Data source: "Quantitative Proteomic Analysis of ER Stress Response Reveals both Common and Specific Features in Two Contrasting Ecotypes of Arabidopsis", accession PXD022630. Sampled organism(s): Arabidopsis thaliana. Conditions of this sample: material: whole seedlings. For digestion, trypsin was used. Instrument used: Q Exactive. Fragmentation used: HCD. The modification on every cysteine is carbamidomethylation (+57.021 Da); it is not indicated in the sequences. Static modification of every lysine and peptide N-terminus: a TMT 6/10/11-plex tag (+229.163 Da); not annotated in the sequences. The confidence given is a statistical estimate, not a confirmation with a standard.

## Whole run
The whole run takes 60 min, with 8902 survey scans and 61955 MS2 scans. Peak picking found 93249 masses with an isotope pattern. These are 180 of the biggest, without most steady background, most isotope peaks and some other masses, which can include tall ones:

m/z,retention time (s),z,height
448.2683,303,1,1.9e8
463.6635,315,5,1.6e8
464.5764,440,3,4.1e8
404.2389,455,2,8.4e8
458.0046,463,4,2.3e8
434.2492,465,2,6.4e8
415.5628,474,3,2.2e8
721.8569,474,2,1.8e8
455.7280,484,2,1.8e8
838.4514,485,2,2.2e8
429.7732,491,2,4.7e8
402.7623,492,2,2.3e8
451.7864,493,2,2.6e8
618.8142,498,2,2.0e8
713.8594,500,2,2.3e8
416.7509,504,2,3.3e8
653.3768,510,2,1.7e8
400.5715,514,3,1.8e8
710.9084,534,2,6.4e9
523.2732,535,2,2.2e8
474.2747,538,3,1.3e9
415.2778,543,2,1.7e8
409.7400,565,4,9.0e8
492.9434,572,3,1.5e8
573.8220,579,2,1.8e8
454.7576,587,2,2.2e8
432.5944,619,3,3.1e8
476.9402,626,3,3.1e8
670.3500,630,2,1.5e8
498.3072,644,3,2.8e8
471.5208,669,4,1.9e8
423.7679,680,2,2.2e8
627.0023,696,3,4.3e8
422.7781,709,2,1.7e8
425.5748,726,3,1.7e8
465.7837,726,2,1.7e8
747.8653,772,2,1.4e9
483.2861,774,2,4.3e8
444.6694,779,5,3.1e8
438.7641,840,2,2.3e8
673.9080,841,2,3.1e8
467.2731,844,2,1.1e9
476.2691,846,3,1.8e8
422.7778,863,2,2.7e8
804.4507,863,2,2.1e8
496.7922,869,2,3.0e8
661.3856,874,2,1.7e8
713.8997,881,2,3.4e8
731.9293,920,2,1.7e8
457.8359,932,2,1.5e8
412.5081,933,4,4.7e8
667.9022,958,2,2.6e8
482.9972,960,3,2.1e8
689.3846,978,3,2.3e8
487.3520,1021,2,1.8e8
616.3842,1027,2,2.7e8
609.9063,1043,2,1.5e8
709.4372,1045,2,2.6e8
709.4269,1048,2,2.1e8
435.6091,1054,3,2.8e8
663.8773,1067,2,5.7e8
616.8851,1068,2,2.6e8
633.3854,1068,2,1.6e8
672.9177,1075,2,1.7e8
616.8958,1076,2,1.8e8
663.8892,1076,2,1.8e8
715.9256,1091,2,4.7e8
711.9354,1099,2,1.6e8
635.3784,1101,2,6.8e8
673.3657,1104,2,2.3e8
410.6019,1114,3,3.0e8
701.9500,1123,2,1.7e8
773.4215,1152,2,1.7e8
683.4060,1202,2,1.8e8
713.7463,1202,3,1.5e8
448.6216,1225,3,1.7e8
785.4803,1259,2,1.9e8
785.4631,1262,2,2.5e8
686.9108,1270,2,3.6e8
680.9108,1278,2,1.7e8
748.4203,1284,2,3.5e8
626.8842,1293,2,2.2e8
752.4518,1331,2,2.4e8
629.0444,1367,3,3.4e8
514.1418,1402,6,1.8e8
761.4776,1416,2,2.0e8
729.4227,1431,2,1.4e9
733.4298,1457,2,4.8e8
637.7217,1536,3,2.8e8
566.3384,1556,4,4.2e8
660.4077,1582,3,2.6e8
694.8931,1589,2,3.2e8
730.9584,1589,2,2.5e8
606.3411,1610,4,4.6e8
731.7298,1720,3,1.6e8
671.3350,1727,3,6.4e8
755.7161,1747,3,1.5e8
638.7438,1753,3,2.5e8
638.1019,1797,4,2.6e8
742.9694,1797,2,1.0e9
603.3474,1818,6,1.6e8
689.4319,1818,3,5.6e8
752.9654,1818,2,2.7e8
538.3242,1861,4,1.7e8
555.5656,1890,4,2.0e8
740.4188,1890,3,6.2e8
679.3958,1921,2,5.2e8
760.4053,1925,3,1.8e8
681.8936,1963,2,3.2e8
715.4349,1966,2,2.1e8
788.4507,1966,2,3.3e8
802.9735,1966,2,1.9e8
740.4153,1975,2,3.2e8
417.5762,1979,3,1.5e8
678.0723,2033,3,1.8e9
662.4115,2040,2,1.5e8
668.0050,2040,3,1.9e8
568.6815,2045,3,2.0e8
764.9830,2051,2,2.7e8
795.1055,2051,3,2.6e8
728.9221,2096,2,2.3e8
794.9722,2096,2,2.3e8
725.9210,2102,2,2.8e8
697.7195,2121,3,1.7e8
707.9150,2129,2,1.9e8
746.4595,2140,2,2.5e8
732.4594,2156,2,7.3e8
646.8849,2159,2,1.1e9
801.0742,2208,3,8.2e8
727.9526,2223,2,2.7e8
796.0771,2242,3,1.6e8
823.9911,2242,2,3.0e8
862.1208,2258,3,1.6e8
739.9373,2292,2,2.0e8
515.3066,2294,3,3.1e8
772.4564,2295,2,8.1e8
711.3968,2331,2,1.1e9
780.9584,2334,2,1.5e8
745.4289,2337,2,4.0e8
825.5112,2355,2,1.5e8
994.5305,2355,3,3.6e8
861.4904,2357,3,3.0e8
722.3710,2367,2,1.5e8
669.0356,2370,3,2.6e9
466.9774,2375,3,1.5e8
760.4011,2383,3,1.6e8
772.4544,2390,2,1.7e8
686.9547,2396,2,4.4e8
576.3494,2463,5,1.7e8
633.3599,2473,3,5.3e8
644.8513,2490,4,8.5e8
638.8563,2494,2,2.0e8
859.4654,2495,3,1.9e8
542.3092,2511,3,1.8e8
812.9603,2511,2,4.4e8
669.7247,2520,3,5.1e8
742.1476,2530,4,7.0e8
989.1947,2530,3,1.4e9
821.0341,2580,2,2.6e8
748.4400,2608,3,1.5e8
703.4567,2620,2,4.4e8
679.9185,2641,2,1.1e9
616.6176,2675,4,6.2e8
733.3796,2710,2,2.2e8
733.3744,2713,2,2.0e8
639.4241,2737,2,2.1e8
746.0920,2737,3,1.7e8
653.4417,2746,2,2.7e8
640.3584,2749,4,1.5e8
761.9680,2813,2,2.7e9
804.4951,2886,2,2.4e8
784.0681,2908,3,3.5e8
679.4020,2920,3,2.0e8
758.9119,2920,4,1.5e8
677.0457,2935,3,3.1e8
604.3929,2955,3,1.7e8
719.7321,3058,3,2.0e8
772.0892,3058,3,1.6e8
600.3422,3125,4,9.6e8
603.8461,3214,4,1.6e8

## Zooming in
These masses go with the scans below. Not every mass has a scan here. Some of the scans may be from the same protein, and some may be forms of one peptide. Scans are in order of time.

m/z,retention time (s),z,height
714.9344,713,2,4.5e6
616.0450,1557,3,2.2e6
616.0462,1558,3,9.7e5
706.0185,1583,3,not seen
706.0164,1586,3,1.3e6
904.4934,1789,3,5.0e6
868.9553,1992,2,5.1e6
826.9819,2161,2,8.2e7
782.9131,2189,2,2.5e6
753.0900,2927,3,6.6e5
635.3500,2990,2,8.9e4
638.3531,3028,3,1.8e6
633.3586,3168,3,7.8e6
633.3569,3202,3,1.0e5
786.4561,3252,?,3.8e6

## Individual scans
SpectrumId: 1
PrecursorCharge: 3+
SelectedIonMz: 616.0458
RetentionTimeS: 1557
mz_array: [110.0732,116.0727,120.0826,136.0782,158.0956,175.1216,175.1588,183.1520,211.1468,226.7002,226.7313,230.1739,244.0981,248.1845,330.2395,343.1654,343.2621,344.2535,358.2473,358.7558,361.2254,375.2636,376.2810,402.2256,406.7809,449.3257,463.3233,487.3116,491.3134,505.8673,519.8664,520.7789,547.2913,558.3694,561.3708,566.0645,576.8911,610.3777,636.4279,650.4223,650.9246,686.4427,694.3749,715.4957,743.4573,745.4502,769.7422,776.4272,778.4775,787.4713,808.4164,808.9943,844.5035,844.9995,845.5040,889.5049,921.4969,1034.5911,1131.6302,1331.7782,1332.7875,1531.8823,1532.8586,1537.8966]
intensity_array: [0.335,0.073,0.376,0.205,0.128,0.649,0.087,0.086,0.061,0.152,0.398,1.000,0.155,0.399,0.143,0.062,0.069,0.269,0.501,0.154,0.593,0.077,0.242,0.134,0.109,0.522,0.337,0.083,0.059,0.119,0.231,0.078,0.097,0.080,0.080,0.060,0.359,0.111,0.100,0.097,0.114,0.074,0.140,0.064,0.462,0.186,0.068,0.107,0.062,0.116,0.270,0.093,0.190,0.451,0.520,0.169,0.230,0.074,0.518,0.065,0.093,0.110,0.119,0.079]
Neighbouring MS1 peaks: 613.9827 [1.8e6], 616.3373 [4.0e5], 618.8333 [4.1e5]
Rank 1: QKPIINFADSVR
Est. probability: 99%
Source protein: Protein transport protein SEC31 homolog B (SEC31B, Q8L611)
Peak annotations:
175.1216  y1
361.2254  y3
547.2913  y5
694.3749  y6
808.4164  y7
921.4969  y8
1034.5911  y9
1131.6302  y10
715.4957  b2
358.2473  b2++
406.7809  b3++
463.3233  b4++
519.8664  b5++
576.8911  b6++
650.4223  b7++
743.4573  b9++
158.0956  y1-NH3
330.2395  a1
610.3777  precursor-NH3+++
183.1520  int(PI-CO)
211.1468  int(PI)
120.0826  imm. F
230.1739  cleaved tag
650.9246  b7++ isotope

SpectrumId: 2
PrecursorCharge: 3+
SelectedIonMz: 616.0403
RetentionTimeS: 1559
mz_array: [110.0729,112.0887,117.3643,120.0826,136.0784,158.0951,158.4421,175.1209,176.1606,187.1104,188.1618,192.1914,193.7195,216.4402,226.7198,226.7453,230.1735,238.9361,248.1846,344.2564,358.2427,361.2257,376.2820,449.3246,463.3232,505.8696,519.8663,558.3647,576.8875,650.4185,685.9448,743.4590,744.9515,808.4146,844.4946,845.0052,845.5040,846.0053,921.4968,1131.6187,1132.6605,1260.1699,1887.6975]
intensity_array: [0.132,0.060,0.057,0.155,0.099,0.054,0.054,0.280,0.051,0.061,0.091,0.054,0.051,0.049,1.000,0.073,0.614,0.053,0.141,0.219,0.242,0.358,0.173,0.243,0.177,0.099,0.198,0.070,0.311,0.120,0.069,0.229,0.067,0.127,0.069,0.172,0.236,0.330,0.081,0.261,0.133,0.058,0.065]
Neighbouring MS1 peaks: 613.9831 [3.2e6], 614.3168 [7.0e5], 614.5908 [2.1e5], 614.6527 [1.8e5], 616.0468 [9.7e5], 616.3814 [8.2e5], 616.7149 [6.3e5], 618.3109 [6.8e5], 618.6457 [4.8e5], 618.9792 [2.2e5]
Same precursor as scan 1 and at about the same time. Recurring here: that scan's b6++, b7++, b9++, y1, y3, y7, y8 and y10.
Rank 1: QKPIINFADSVR
Est. probability: 99%
Source protein: Protein transport protein SEC31 homolog B (SEC31B, Q8L611)
Peak annotations:
175.1209  y1
361.2257  y3
808.4146  y7
921.4968  y8
1131.6187  y10
744.9515  y11++
463.3232  b4++
519.8663  b5++
576.8875  b6++
650.4185  b7++
685.9448  b8++
743.4590  b9++
158.0951  y1-NH3
112.0887  imm. R-NH3
120.0826  imm. F
230.1735  cleaved tag

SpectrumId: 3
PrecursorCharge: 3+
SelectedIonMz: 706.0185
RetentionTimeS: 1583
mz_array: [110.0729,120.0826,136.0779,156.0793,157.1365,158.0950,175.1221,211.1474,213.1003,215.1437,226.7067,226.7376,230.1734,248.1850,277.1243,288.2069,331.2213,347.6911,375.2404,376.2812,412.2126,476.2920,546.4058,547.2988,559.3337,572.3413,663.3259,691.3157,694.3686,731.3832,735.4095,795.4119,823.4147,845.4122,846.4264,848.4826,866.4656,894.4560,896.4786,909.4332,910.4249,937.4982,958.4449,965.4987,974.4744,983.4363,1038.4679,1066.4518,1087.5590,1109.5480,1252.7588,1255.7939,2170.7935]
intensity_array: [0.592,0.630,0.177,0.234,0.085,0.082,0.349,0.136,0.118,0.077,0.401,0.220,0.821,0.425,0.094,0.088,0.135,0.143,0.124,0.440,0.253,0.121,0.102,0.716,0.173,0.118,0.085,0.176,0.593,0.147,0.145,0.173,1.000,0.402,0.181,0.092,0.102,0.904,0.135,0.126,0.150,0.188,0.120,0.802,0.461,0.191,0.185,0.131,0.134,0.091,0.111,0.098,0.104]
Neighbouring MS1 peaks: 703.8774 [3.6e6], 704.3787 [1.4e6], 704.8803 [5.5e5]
Rank 1: TSEFEAAIENGDM(ox)TSLR
Est. probability: 99%
Source protein: Protein transport protein SEC31 homolog B (SEC31B, Q8L611)
Peak annotations:
175.1221  y1
288.2069  y2
375.2404  y3
476.2920  y4
909.4332  y8
1038.4679  y9
331.2213  b1
547.2988  b3
694.3686  b4
823.4147  b5
894.4560  b6
965.4987  b7
158.0950  y1-NH3
559.3337  y5-CH4SO
731.3832  y7-CH4SO
845.4122  y8-CH4SO
974.4744  y9-CH4SO
1087.5590  y10-CH4SO
795.4119  a5
866.4656  a6
937.4982  a7
277.1243  int(EF)
120.0826  imm. F
230.1734  cleaved tag
846.4264  y8-CH4SO isotope

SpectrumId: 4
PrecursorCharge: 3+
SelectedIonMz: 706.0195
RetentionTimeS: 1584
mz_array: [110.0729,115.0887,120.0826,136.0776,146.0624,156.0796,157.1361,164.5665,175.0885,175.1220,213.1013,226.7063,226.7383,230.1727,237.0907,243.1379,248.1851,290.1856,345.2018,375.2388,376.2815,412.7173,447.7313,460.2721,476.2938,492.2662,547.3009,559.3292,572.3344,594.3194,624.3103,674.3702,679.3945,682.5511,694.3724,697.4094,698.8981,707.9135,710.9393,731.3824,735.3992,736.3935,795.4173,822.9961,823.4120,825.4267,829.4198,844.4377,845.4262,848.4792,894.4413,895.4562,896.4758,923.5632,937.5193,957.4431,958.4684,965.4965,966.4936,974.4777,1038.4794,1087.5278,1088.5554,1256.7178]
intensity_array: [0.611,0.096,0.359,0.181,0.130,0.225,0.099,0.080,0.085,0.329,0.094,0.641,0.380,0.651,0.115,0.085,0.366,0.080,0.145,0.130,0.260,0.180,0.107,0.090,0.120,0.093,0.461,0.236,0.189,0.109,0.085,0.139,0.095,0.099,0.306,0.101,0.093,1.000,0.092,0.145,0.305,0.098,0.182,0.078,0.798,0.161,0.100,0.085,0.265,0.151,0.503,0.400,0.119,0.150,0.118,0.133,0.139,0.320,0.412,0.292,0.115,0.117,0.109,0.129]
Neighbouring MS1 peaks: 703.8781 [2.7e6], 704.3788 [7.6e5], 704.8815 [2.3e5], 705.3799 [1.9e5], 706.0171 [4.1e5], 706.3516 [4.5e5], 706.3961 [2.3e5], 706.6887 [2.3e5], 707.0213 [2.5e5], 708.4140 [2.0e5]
The same precursor as scan 3 and at about the same time. Recurring here: scan 3's b4, b5, b6, b7, y1, y3, y4 and y9.
Rank 1: TSEFEAAIENGDM(ox)TSLR
Est. probability: 99%
Source protein: Protein transport protein SEC31 homolog B (SEC31B, Q8L611)
Peak annotations:
175.1220  y1
375.2388  y3
476.2938  y4
1038.4794  y9
547.3009  b3
694.3724  b4
823.4120  b5
894.4413  b6
965.4965  b7
559.3292  y5-CH4SO
731.3824  y7-CH4SO
845.4262  y8-CH4SO
974.4777  y9-CH4SO
795.4173  a5
120.0826  imm. F
230.1727  cleaved tag
895.4562  b6 isotope

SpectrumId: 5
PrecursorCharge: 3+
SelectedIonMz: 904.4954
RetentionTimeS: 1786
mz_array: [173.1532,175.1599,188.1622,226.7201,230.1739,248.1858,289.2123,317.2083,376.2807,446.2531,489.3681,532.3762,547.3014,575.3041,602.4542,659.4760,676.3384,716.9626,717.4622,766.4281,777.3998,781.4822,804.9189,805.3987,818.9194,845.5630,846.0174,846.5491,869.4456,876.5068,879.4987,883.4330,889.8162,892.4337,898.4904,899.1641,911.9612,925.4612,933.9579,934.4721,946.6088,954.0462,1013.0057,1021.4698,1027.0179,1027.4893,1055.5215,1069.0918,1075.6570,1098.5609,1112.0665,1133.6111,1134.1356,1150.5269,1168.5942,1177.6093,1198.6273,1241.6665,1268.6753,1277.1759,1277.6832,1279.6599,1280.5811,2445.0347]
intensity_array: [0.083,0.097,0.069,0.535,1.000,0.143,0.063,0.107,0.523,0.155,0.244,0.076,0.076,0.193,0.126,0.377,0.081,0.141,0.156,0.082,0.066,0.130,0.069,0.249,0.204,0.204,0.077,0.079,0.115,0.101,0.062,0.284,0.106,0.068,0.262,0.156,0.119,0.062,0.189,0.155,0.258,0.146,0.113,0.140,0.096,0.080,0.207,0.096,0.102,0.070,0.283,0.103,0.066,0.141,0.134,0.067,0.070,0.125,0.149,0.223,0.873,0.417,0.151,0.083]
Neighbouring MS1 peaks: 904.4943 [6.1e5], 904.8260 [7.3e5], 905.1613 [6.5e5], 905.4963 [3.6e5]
Rank 1: SEETESEEEKETWGLLK
Est. probability: 99%
Source protein: Protein transport protein SEC31 homolog B (SEC31B, Q8L611)
Peak annotations:
376.2807  y1
489.3681  y2
602.4542  y3
659.4760  y4
845.5630  y5
946.6088  y6
1075.6570  y7
716.9626  y8++
781.4822  y9++
846.0174  y10++
954.0462  y12++
1069.0918  y14++
1133.6111  y15++
317.2083  b1
446.2531  b2
575.3041  b3
676.3384  b4
805.3987  b5
892.4337  b6
1021.4698  b7
1150.5269  b8
818.9194  b10++
883.4330  b11++
933.9579  b12++
1027.0179  b13++
1055.5215  b14++
1112.0665  b15++
1168.5942  b16++
925.4612  b12-NH3++
289.2123  a1
547.3014  a3
777.3998  a5
898.4904  precursor-H2O+++
230.1739  cleaved tag
717.4622  y8++ isotope
934.4721  b12++ isotope

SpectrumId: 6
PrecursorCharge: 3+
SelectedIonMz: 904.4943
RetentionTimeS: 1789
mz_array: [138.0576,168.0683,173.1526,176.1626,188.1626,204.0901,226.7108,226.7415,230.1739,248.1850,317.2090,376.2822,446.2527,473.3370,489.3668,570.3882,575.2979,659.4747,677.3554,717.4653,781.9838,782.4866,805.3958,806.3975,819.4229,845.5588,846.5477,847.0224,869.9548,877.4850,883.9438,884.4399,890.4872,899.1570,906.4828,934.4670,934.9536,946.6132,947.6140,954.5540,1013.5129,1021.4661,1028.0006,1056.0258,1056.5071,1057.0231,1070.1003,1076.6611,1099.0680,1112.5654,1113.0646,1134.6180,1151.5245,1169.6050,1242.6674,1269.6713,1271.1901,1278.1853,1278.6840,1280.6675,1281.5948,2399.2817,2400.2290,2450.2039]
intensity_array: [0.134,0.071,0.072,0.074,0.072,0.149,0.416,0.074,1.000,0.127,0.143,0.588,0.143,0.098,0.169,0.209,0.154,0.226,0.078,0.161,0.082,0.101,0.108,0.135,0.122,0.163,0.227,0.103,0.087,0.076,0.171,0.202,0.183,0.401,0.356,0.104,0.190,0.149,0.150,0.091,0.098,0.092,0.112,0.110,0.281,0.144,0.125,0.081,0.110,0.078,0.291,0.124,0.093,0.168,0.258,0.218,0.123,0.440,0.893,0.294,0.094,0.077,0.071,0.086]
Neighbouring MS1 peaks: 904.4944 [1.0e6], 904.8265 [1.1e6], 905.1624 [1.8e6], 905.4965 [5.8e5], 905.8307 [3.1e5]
Same precursor as scan 5 and at about the same time. The peaks in common include that scan's b3, b5, b7, y1, y2, y4, y5 and y6.
Rank 1: SEETESEEEKETWGLLK
Est. probability: 99%
Source protein: Protein transport protein SEC31 homolog B (SEC31B, Q8L611)
Peak annotations:
376.2822  y1
489.3668  y2
659.4747  y4
845.5588  y5
946.6132  y6
317.2090  b1
446.2527  b2
575.2979  b3
805.3958  b5
1021.4661  b7
230.1739  cleaved tag
947.6140  y6 isotope

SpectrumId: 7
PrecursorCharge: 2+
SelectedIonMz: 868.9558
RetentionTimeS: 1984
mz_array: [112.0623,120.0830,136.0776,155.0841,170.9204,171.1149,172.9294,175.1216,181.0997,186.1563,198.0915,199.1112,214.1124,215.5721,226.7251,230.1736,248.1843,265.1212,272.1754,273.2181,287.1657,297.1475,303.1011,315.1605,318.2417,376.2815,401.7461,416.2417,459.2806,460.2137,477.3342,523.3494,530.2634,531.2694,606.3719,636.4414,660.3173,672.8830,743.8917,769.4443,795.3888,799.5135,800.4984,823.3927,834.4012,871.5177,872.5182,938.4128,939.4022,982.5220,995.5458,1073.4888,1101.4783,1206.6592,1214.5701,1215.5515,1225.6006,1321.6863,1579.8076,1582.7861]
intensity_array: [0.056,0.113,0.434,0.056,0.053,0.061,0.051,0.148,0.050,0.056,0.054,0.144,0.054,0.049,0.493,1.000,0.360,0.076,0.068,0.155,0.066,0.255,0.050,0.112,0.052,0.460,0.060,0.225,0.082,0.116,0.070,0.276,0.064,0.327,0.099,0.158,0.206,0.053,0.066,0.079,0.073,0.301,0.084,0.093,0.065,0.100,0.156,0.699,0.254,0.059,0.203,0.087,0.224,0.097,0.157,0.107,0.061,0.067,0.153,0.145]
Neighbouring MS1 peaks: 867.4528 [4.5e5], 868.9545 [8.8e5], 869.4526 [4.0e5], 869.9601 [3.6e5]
Rank 1: ADDEYDYLFK
Est. probability: 99%
Source protein: Ras-related protein RABA1c (RABA1C, Q9FK68) (or a close relative)
Peak annotations:
376.2815  y1
523.3494  y2
636.4414  y3
799.5135  y4
1206.6592  y7
1321.6863  y8
416.2417  b2
531.2694  b3
660.3173  b4
823.3927  b5
938.4128  b6
1101.4783  b7
1214.5701  b8
273.2181  a1
795.3888  a5
1073.4888  a7
120.0830  imm. F
136.0776  imm. Y
230.1736  cleaved tag
939.4022  b6 isotope

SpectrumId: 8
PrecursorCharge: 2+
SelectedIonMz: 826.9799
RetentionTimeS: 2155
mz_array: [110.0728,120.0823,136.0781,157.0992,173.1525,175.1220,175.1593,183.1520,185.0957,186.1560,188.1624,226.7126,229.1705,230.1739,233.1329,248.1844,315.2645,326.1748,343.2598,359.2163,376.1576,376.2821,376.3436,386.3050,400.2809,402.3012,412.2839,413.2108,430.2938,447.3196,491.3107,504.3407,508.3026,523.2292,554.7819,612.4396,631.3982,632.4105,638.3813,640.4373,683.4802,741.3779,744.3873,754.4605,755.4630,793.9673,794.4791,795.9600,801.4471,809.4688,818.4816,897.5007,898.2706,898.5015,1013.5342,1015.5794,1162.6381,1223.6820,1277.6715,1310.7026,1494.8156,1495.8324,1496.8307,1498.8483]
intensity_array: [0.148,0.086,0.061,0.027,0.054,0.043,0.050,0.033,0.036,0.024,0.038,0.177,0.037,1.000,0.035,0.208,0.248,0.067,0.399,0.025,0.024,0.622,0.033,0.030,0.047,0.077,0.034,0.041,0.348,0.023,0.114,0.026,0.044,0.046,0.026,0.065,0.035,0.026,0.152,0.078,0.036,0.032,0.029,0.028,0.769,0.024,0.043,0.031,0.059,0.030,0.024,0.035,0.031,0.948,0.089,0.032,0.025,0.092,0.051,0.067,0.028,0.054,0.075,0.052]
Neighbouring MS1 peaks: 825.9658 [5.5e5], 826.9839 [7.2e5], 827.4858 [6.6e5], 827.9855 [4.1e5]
Rank 1: LSPIDPYFDK
Est. probability: 99%
Source protein: UDP-arabinopyranose mutase 1 (RGP1, Q9SRT9)
Peak annotations:
376.2821  y1
491.3107  y2
638.3813  y3
801.4471  y4
898.5015  y5
1013.5342  y6
1223.6820  y8
1310.7026  y9
343.2598  b1
430.2938  b2
640.4373  b4
755.4630  b5
1015.5794  b7
1277.6715  b9
412.2839  b2-H2O
315.2645  a1
402.3012  a2
612.4396  a4
157.0992  int(SP-CO)
185.0957  int(SP)
326.1748  int(PID)
376.1576  int(DPY)
413.2108  int(SPID)
523.2292  int(DPYF)
120.0823  imm. F
136.0781  imm. Y
230.1739  cleaved tag

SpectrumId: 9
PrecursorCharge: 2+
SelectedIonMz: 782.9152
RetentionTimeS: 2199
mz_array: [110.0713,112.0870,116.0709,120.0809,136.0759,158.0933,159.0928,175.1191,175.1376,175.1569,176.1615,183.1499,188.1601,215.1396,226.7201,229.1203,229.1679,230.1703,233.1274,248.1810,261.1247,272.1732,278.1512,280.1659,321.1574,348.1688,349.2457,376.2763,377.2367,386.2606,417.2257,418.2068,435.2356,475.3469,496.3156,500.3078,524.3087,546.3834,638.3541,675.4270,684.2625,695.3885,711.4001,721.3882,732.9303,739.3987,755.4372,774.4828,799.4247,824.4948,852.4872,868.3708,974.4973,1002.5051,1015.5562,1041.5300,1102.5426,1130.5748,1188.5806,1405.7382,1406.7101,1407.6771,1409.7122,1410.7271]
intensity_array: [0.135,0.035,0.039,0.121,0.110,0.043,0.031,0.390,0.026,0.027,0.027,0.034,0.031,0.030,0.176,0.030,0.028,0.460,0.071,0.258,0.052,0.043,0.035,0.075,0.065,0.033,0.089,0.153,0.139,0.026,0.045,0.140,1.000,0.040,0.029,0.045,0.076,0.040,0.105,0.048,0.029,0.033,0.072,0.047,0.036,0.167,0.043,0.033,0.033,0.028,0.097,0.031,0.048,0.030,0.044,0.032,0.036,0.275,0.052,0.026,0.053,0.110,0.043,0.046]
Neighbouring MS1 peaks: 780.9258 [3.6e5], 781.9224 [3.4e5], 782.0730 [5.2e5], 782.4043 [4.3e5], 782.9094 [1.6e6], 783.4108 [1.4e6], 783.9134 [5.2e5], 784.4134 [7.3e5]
Rank 1: FFNTLYDPYR
Est. probability: 99%
Source protein: UDP-arabinopyranose mutase 1 (RGP1, Q9SRT9) (or a close relative)
Peak annotations:
175.1191  y1
435.2356  y3
1188.5806  y9
377.2367  b1
524.3087  b2
638.3541  b3
739.3987  b4
852.4872  b5
1015.5562  b6
1130.5748  b7
158.0933  y1-NH3
321.1574  y2-NH3
417.2257  y3-H2O
418.2068  y3-NH3
348.1688  y5-H2O++
721.3882  b4-H2O
349.2457  a1
496.3156  a2
711.4001  a4
824.4948  a5
215.1396  int(TL)
233.1274  int(PY-CO)
261.1247  int(PY)
112.0870  imm. R-NH3
120.0809  imm. F
136.0759  imm. Y
230.1703  cleaved tag

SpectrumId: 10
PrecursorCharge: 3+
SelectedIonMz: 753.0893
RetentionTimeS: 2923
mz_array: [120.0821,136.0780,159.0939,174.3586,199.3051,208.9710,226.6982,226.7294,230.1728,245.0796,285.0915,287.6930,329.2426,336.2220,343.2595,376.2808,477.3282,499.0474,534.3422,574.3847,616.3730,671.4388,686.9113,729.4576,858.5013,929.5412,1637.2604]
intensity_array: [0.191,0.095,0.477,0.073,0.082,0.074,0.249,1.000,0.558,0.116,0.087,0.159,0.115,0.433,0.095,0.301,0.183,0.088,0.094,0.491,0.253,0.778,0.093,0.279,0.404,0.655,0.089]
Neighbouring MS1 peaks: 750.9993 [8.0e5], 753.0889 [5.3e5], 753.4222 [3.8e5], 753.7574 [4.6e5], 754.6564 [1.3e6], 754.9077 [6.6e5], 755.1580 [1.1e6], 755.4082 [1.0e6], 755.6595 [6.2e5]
Rank 1: VTWIEAWDELNPPTK
Est. probability: 99%
Source protein: UDP-arabinopyranose mutase 1 (RGP1, Q9SRT9)
Peak annotations:
376.2808  y1
477.3282  y2
574.3847  y3
287.6930  y3++
671.4388  y4
336.2220  y4++
329.2426  b1
616.3730  b3
729.4576  b4
858.5013  b5
929.5412  b6
245.0796  int(DE)
159.0939  imm. W
230.1728  cleaved tag

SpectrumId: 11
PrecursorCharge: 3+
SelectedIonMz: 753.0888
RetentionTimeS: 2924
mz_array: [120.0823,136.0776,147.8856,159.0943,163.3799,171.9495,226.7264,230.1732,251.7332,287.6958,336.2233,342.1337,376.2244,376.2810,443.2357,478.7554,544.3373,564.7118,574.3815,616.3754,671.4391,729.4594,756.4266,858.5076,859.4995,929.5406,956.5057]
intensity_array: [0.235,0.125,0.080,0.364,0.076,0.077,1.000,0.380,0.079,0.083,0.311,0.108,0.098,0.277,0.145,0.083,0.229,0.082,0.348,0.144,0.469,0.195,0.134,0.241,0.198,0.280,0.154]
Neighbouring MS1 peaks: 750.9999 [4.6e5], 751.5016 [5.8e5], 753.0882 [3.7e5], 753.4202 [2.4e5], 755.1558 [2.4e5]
Same precursor as scan 10 and at about the same time. Shared peaks include scan 10's b4, b5, b6, y1, y3, y3++, y4 and y4++.
Rank 1: VTWIEAWDELNPPTK
Est. probability: 99%
Source protein: UDP-arabinopyranose mutase 1 (RGP1, Q9SRT9)
Peak annotations:
376.2810  y1
574.3815  y3
287.6958  y3++
671.4391  y4
336.2233  y4++
616.3754  b3
729.4594  b4
858.5076  b5
929.5406  b6
956.5057  y14-NH3++
159.0943  imm. W
230.1732  cleaved tag
859.4995  b5 isotope

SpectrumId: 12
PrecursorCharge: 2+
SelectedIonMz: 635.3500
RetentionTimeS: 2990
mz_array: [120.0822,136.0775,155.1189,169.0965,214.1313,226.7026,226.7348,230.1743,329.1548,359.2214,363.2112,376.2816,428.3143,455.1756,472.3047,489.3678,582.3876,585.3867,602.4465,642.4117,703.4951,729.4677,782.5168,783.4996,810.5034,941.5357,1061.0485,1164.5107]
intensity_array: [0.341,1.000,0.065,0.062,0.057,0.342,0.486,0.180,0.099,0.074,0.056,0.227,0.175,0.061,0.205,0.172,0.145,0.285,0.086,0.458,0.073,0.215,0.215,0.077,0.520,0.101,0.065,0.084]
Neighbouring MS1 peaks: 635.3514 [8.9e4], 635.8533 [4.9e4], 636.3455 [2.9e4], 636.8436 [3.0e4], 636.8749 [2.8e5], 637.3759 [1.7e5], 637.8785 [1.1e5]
Rank 1: ELIGPAMYF
Est. probability: 99%
Source protein: UDP-arabinopyranose mutase 1 (RGP1, Q9SRT9) (or a close relative)
Peak annotations:
329.1548  y2
359.2214  b1
472.3047  b2
585.3867  b3
642.4117  b4
810.5034  b6
941.5357  b7
782.5168  a6
169.0965  int(PA)
120.0822  imm. F
136.0775  imm. Y
230.1743  cleaved tag

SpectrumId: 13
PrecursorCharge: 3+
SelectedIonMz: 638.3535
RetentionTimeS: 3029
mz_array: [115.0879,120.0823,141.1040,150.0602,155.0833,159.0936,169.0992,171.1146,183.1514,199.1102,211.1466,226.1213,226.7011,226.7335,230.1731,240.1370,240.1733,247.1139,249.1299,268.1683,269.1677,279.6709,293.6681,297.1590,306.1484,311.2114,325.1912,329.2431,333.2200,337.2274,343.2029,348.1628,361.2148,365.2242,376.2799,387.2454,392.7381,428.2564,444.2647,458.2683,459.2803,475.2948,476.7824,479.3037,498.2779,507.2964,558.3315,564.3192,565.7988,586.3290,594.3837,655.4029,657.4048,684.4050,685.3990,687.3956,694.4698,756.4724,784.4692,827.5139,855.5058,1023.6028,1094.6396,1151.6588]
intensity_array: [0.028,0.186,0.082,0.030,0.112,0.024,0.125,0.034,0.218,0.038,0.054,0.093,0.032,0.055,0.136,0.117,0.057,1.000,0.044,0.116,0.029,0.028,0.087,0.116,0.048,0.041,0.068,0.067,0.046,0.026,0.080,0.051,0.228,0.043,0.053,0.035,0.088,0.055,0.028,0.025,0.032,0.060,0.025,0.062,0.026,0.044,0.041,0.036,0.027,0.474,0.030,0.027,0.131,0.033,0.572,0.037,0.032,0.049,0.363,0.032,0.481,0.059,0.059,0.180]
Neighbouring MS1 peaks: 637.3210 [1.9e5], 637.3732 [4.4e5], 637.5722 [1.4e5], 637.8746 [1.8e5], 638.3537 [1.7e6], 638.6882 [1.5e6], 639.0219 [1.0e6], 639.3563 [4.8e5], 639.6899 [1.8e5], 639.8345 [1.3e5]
Rank 1: MPQVVAPAAGPIGFTPM
Est. probability: 99%
Source protein: Protein transport protein SEC31 homolog B (SEC31B, Q8L611)
Peak annotations:
150.0602  y1
247.1139  y2
348.1628  y3
361.2148  b1
458.2683  b2
586.3290  b3
685.3990  b4
784.4692  b5
855.5058  b6
1023.6028  b8
1094.6396  b9
1151.6588  b10
333.2200  a1
558.3315  a3
657.4048  a4
756.4724  a5
827.5139  a6
141.1040  int(AP-CO)
155.0833  int(GP)
169.0992  int(AP)
171.1146  int(VA)
183.1514  int(PI-CO)
199.1102  int(TP)
211.1466  int(PI)
226.1213  int(PQ)
240.1370  int(APA)
249.1299  int(FT)
268.1683  int(VAP)
297.1590  int(PAAG)
306.1484  int(GFT)
325.1912  int(PQV)
507.2964  int(PAAGPI)
120.0823  imm. F
230.1731  cleaved tag
269.1677  int(VAP) isotope

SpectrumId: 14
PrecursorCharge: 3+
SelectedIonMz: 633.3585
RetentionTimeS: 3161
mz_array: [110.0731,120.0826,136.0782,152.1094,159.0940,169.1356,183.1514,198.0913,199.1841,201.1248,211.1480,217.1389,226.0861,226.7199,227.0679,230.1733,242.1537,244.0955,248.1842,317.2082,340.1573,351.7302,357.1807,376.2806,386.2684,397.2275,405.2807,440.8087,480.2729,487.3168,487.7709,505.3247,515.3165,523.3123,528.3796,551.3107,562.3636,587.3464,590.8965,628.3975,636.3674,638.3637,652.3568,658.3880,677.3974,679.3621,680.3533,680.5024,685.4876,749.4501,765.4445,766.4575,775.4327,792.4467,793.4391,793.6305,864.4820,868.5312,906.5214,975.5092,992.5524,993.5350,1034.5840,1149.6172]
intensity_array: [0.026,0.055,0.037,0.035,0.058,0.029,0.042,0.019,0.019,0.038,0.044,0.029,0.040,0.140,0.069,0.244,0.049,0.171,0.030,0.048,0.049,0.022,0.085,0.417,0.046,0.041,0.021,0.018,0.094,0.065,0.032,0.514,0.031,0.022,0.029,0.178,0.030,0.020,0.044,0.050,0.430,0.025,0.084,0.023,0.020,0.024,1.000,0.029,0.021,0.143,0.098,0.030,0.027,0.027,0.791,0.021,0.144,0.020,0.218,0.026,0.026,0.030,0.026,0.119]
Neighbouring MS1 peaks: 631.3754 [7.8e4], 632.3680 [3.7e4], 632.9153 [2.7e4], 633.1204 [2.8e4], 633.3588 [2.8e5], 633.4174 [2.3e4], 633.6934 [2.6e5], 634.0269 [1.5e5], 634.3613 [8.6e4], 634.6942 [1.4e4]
Rank 1: SYAELLQDLMEK
Est. probability: 99%
Source protein: Protein transport protein SEC31 homolog B (SEC31B, Q8L611)
Peak annotations:
376.2806  y1
505.3247  y2
636.3674  y3
749.4501  y4
864.4820  y5
317.2082  b1
480.2729  b2
551.3107  b3
680.3533  b4
793.4391  b5
906.5214  b6
1034.5840  b7
1149.6172  b8
487.3168  y2-H2O
975.5092  y6-NH3
487.7709  y6-H2O++
775.4327  b5-H2O
523.3123  a3
652.3568  a4
765.4445  a5
242.1537  int(LQ)
244.0955  int(QD)
357.1807  int(LQD)
136.0782  imm. Y
230.1733  cleaved tag
766.4575  a5 isotope

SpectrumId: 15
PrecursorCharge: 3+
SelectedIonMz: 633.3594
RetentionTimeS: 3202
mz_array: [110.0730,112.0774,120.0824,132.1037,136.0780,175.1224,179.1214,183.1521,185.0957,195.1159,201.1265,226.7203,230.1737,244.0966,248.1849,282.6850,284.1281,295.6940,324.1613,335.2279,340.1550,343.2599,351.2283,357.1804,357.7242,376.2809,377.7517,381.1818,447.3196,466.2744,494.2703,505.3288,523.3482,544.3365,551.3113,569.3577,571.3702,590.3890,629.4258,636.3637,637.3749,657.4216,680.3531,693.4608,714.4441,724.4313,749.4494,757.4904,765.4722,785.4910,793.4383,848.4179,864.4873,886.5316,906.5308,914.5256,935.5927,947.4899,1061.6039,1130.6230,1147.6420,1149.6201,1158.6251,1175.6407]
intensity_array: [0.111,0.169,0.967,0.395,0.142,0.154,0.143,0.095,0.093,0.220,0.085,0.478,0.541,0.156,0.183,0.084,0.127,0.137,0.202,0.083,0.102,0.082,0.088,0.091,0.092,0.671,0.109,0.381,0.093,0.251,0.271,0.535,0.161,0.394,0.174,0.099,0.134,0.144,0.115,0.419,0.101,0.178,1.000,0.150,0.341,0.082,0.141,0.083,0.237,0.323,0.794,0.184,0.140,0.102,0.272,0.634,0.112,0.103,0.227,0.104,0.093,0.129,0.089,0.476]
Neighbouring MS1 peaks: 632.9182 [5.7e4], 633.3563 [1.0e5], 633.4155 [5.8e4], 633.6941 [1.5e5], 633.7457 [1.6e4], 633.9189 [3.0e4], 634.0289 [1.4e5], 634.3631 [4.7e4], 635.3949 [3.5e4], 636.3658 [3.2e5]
Same precursor as scan 14. The peaks in common include scan 14's b5, b6, b8, y1, y2, y3, y4 and y5.
Rank 1: SYAELLQDLMEK
Est. probability: 99%
Source protein: Protein transport protein SEC31 homolog B (SEC31B, Q8L611)
Peak annotations:
376.2809  y1
505.3288  y2
636.3637  y3
749.4494  y4
864.4873  y5
551.3113  b3
680.3531  b4
793.4383  b5
906.5308  b6
1149.6201  b8
357.1804  int(LQD)
136.0780  imm. Y
230.1737  cleaved tag
637.3749  y3 isotope

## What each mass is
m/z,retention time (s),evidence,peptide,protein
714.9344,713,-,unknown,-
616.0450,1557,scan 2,QKPIINFADSVR,SEC31B
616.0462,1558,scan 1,QKPIINFADSVR,SEC31B
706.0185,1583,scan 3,TSEFEAAIENGDM(ox)TSLR,SEC31B
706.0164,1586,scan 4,TSEFEAAIENGDM(ox)TSLR,SEC31B
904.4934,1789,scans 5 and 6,SEETESEEEKETWGLLK,SEC31B
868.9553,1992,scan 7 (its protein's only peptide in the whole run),ADDEYDYLFK,RABA1C (or a close relative) (rests on one peptide)
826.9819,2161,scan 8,LSPIDPYFDK,RGP1
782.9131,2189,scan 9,FFNTLYDPYR,RGP1 (or a close relative)
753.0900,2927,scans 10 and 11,VTWIEAWDELNPPTK,RGP1
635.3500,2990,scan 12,ELIGPAMYF,RGP1 (or a close relative)
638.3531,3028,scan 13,MPQVVAPAAGPIGFTPM,SEC31B
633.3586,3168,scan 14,SYAELLQDLMEK,SEC31B
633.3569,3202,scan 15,SYAELLQDLMEK,SEC31B
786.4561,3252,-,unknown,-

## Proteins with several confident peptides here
- Scans 1, 2, 3, 4, 5, 6, 13, 14 and 15: 5 peptides of Protein transport protein SEC31 homolog B (SEC31B, Q8L611). These scans cover residues 205-216, 408-424, 431-447, 709-720 and 934-950 of its 1104 residues.
- Scans 8, 9, 10, 11 and 12: 4 peptides of UDP-arabinopyranose mutase 1 (RGP1, Q9SRT9). These scans cover residues 142-151, 224-232, 327-336 and 342-356 of its 357 residues. 2 of the peptides could also come from a close relative.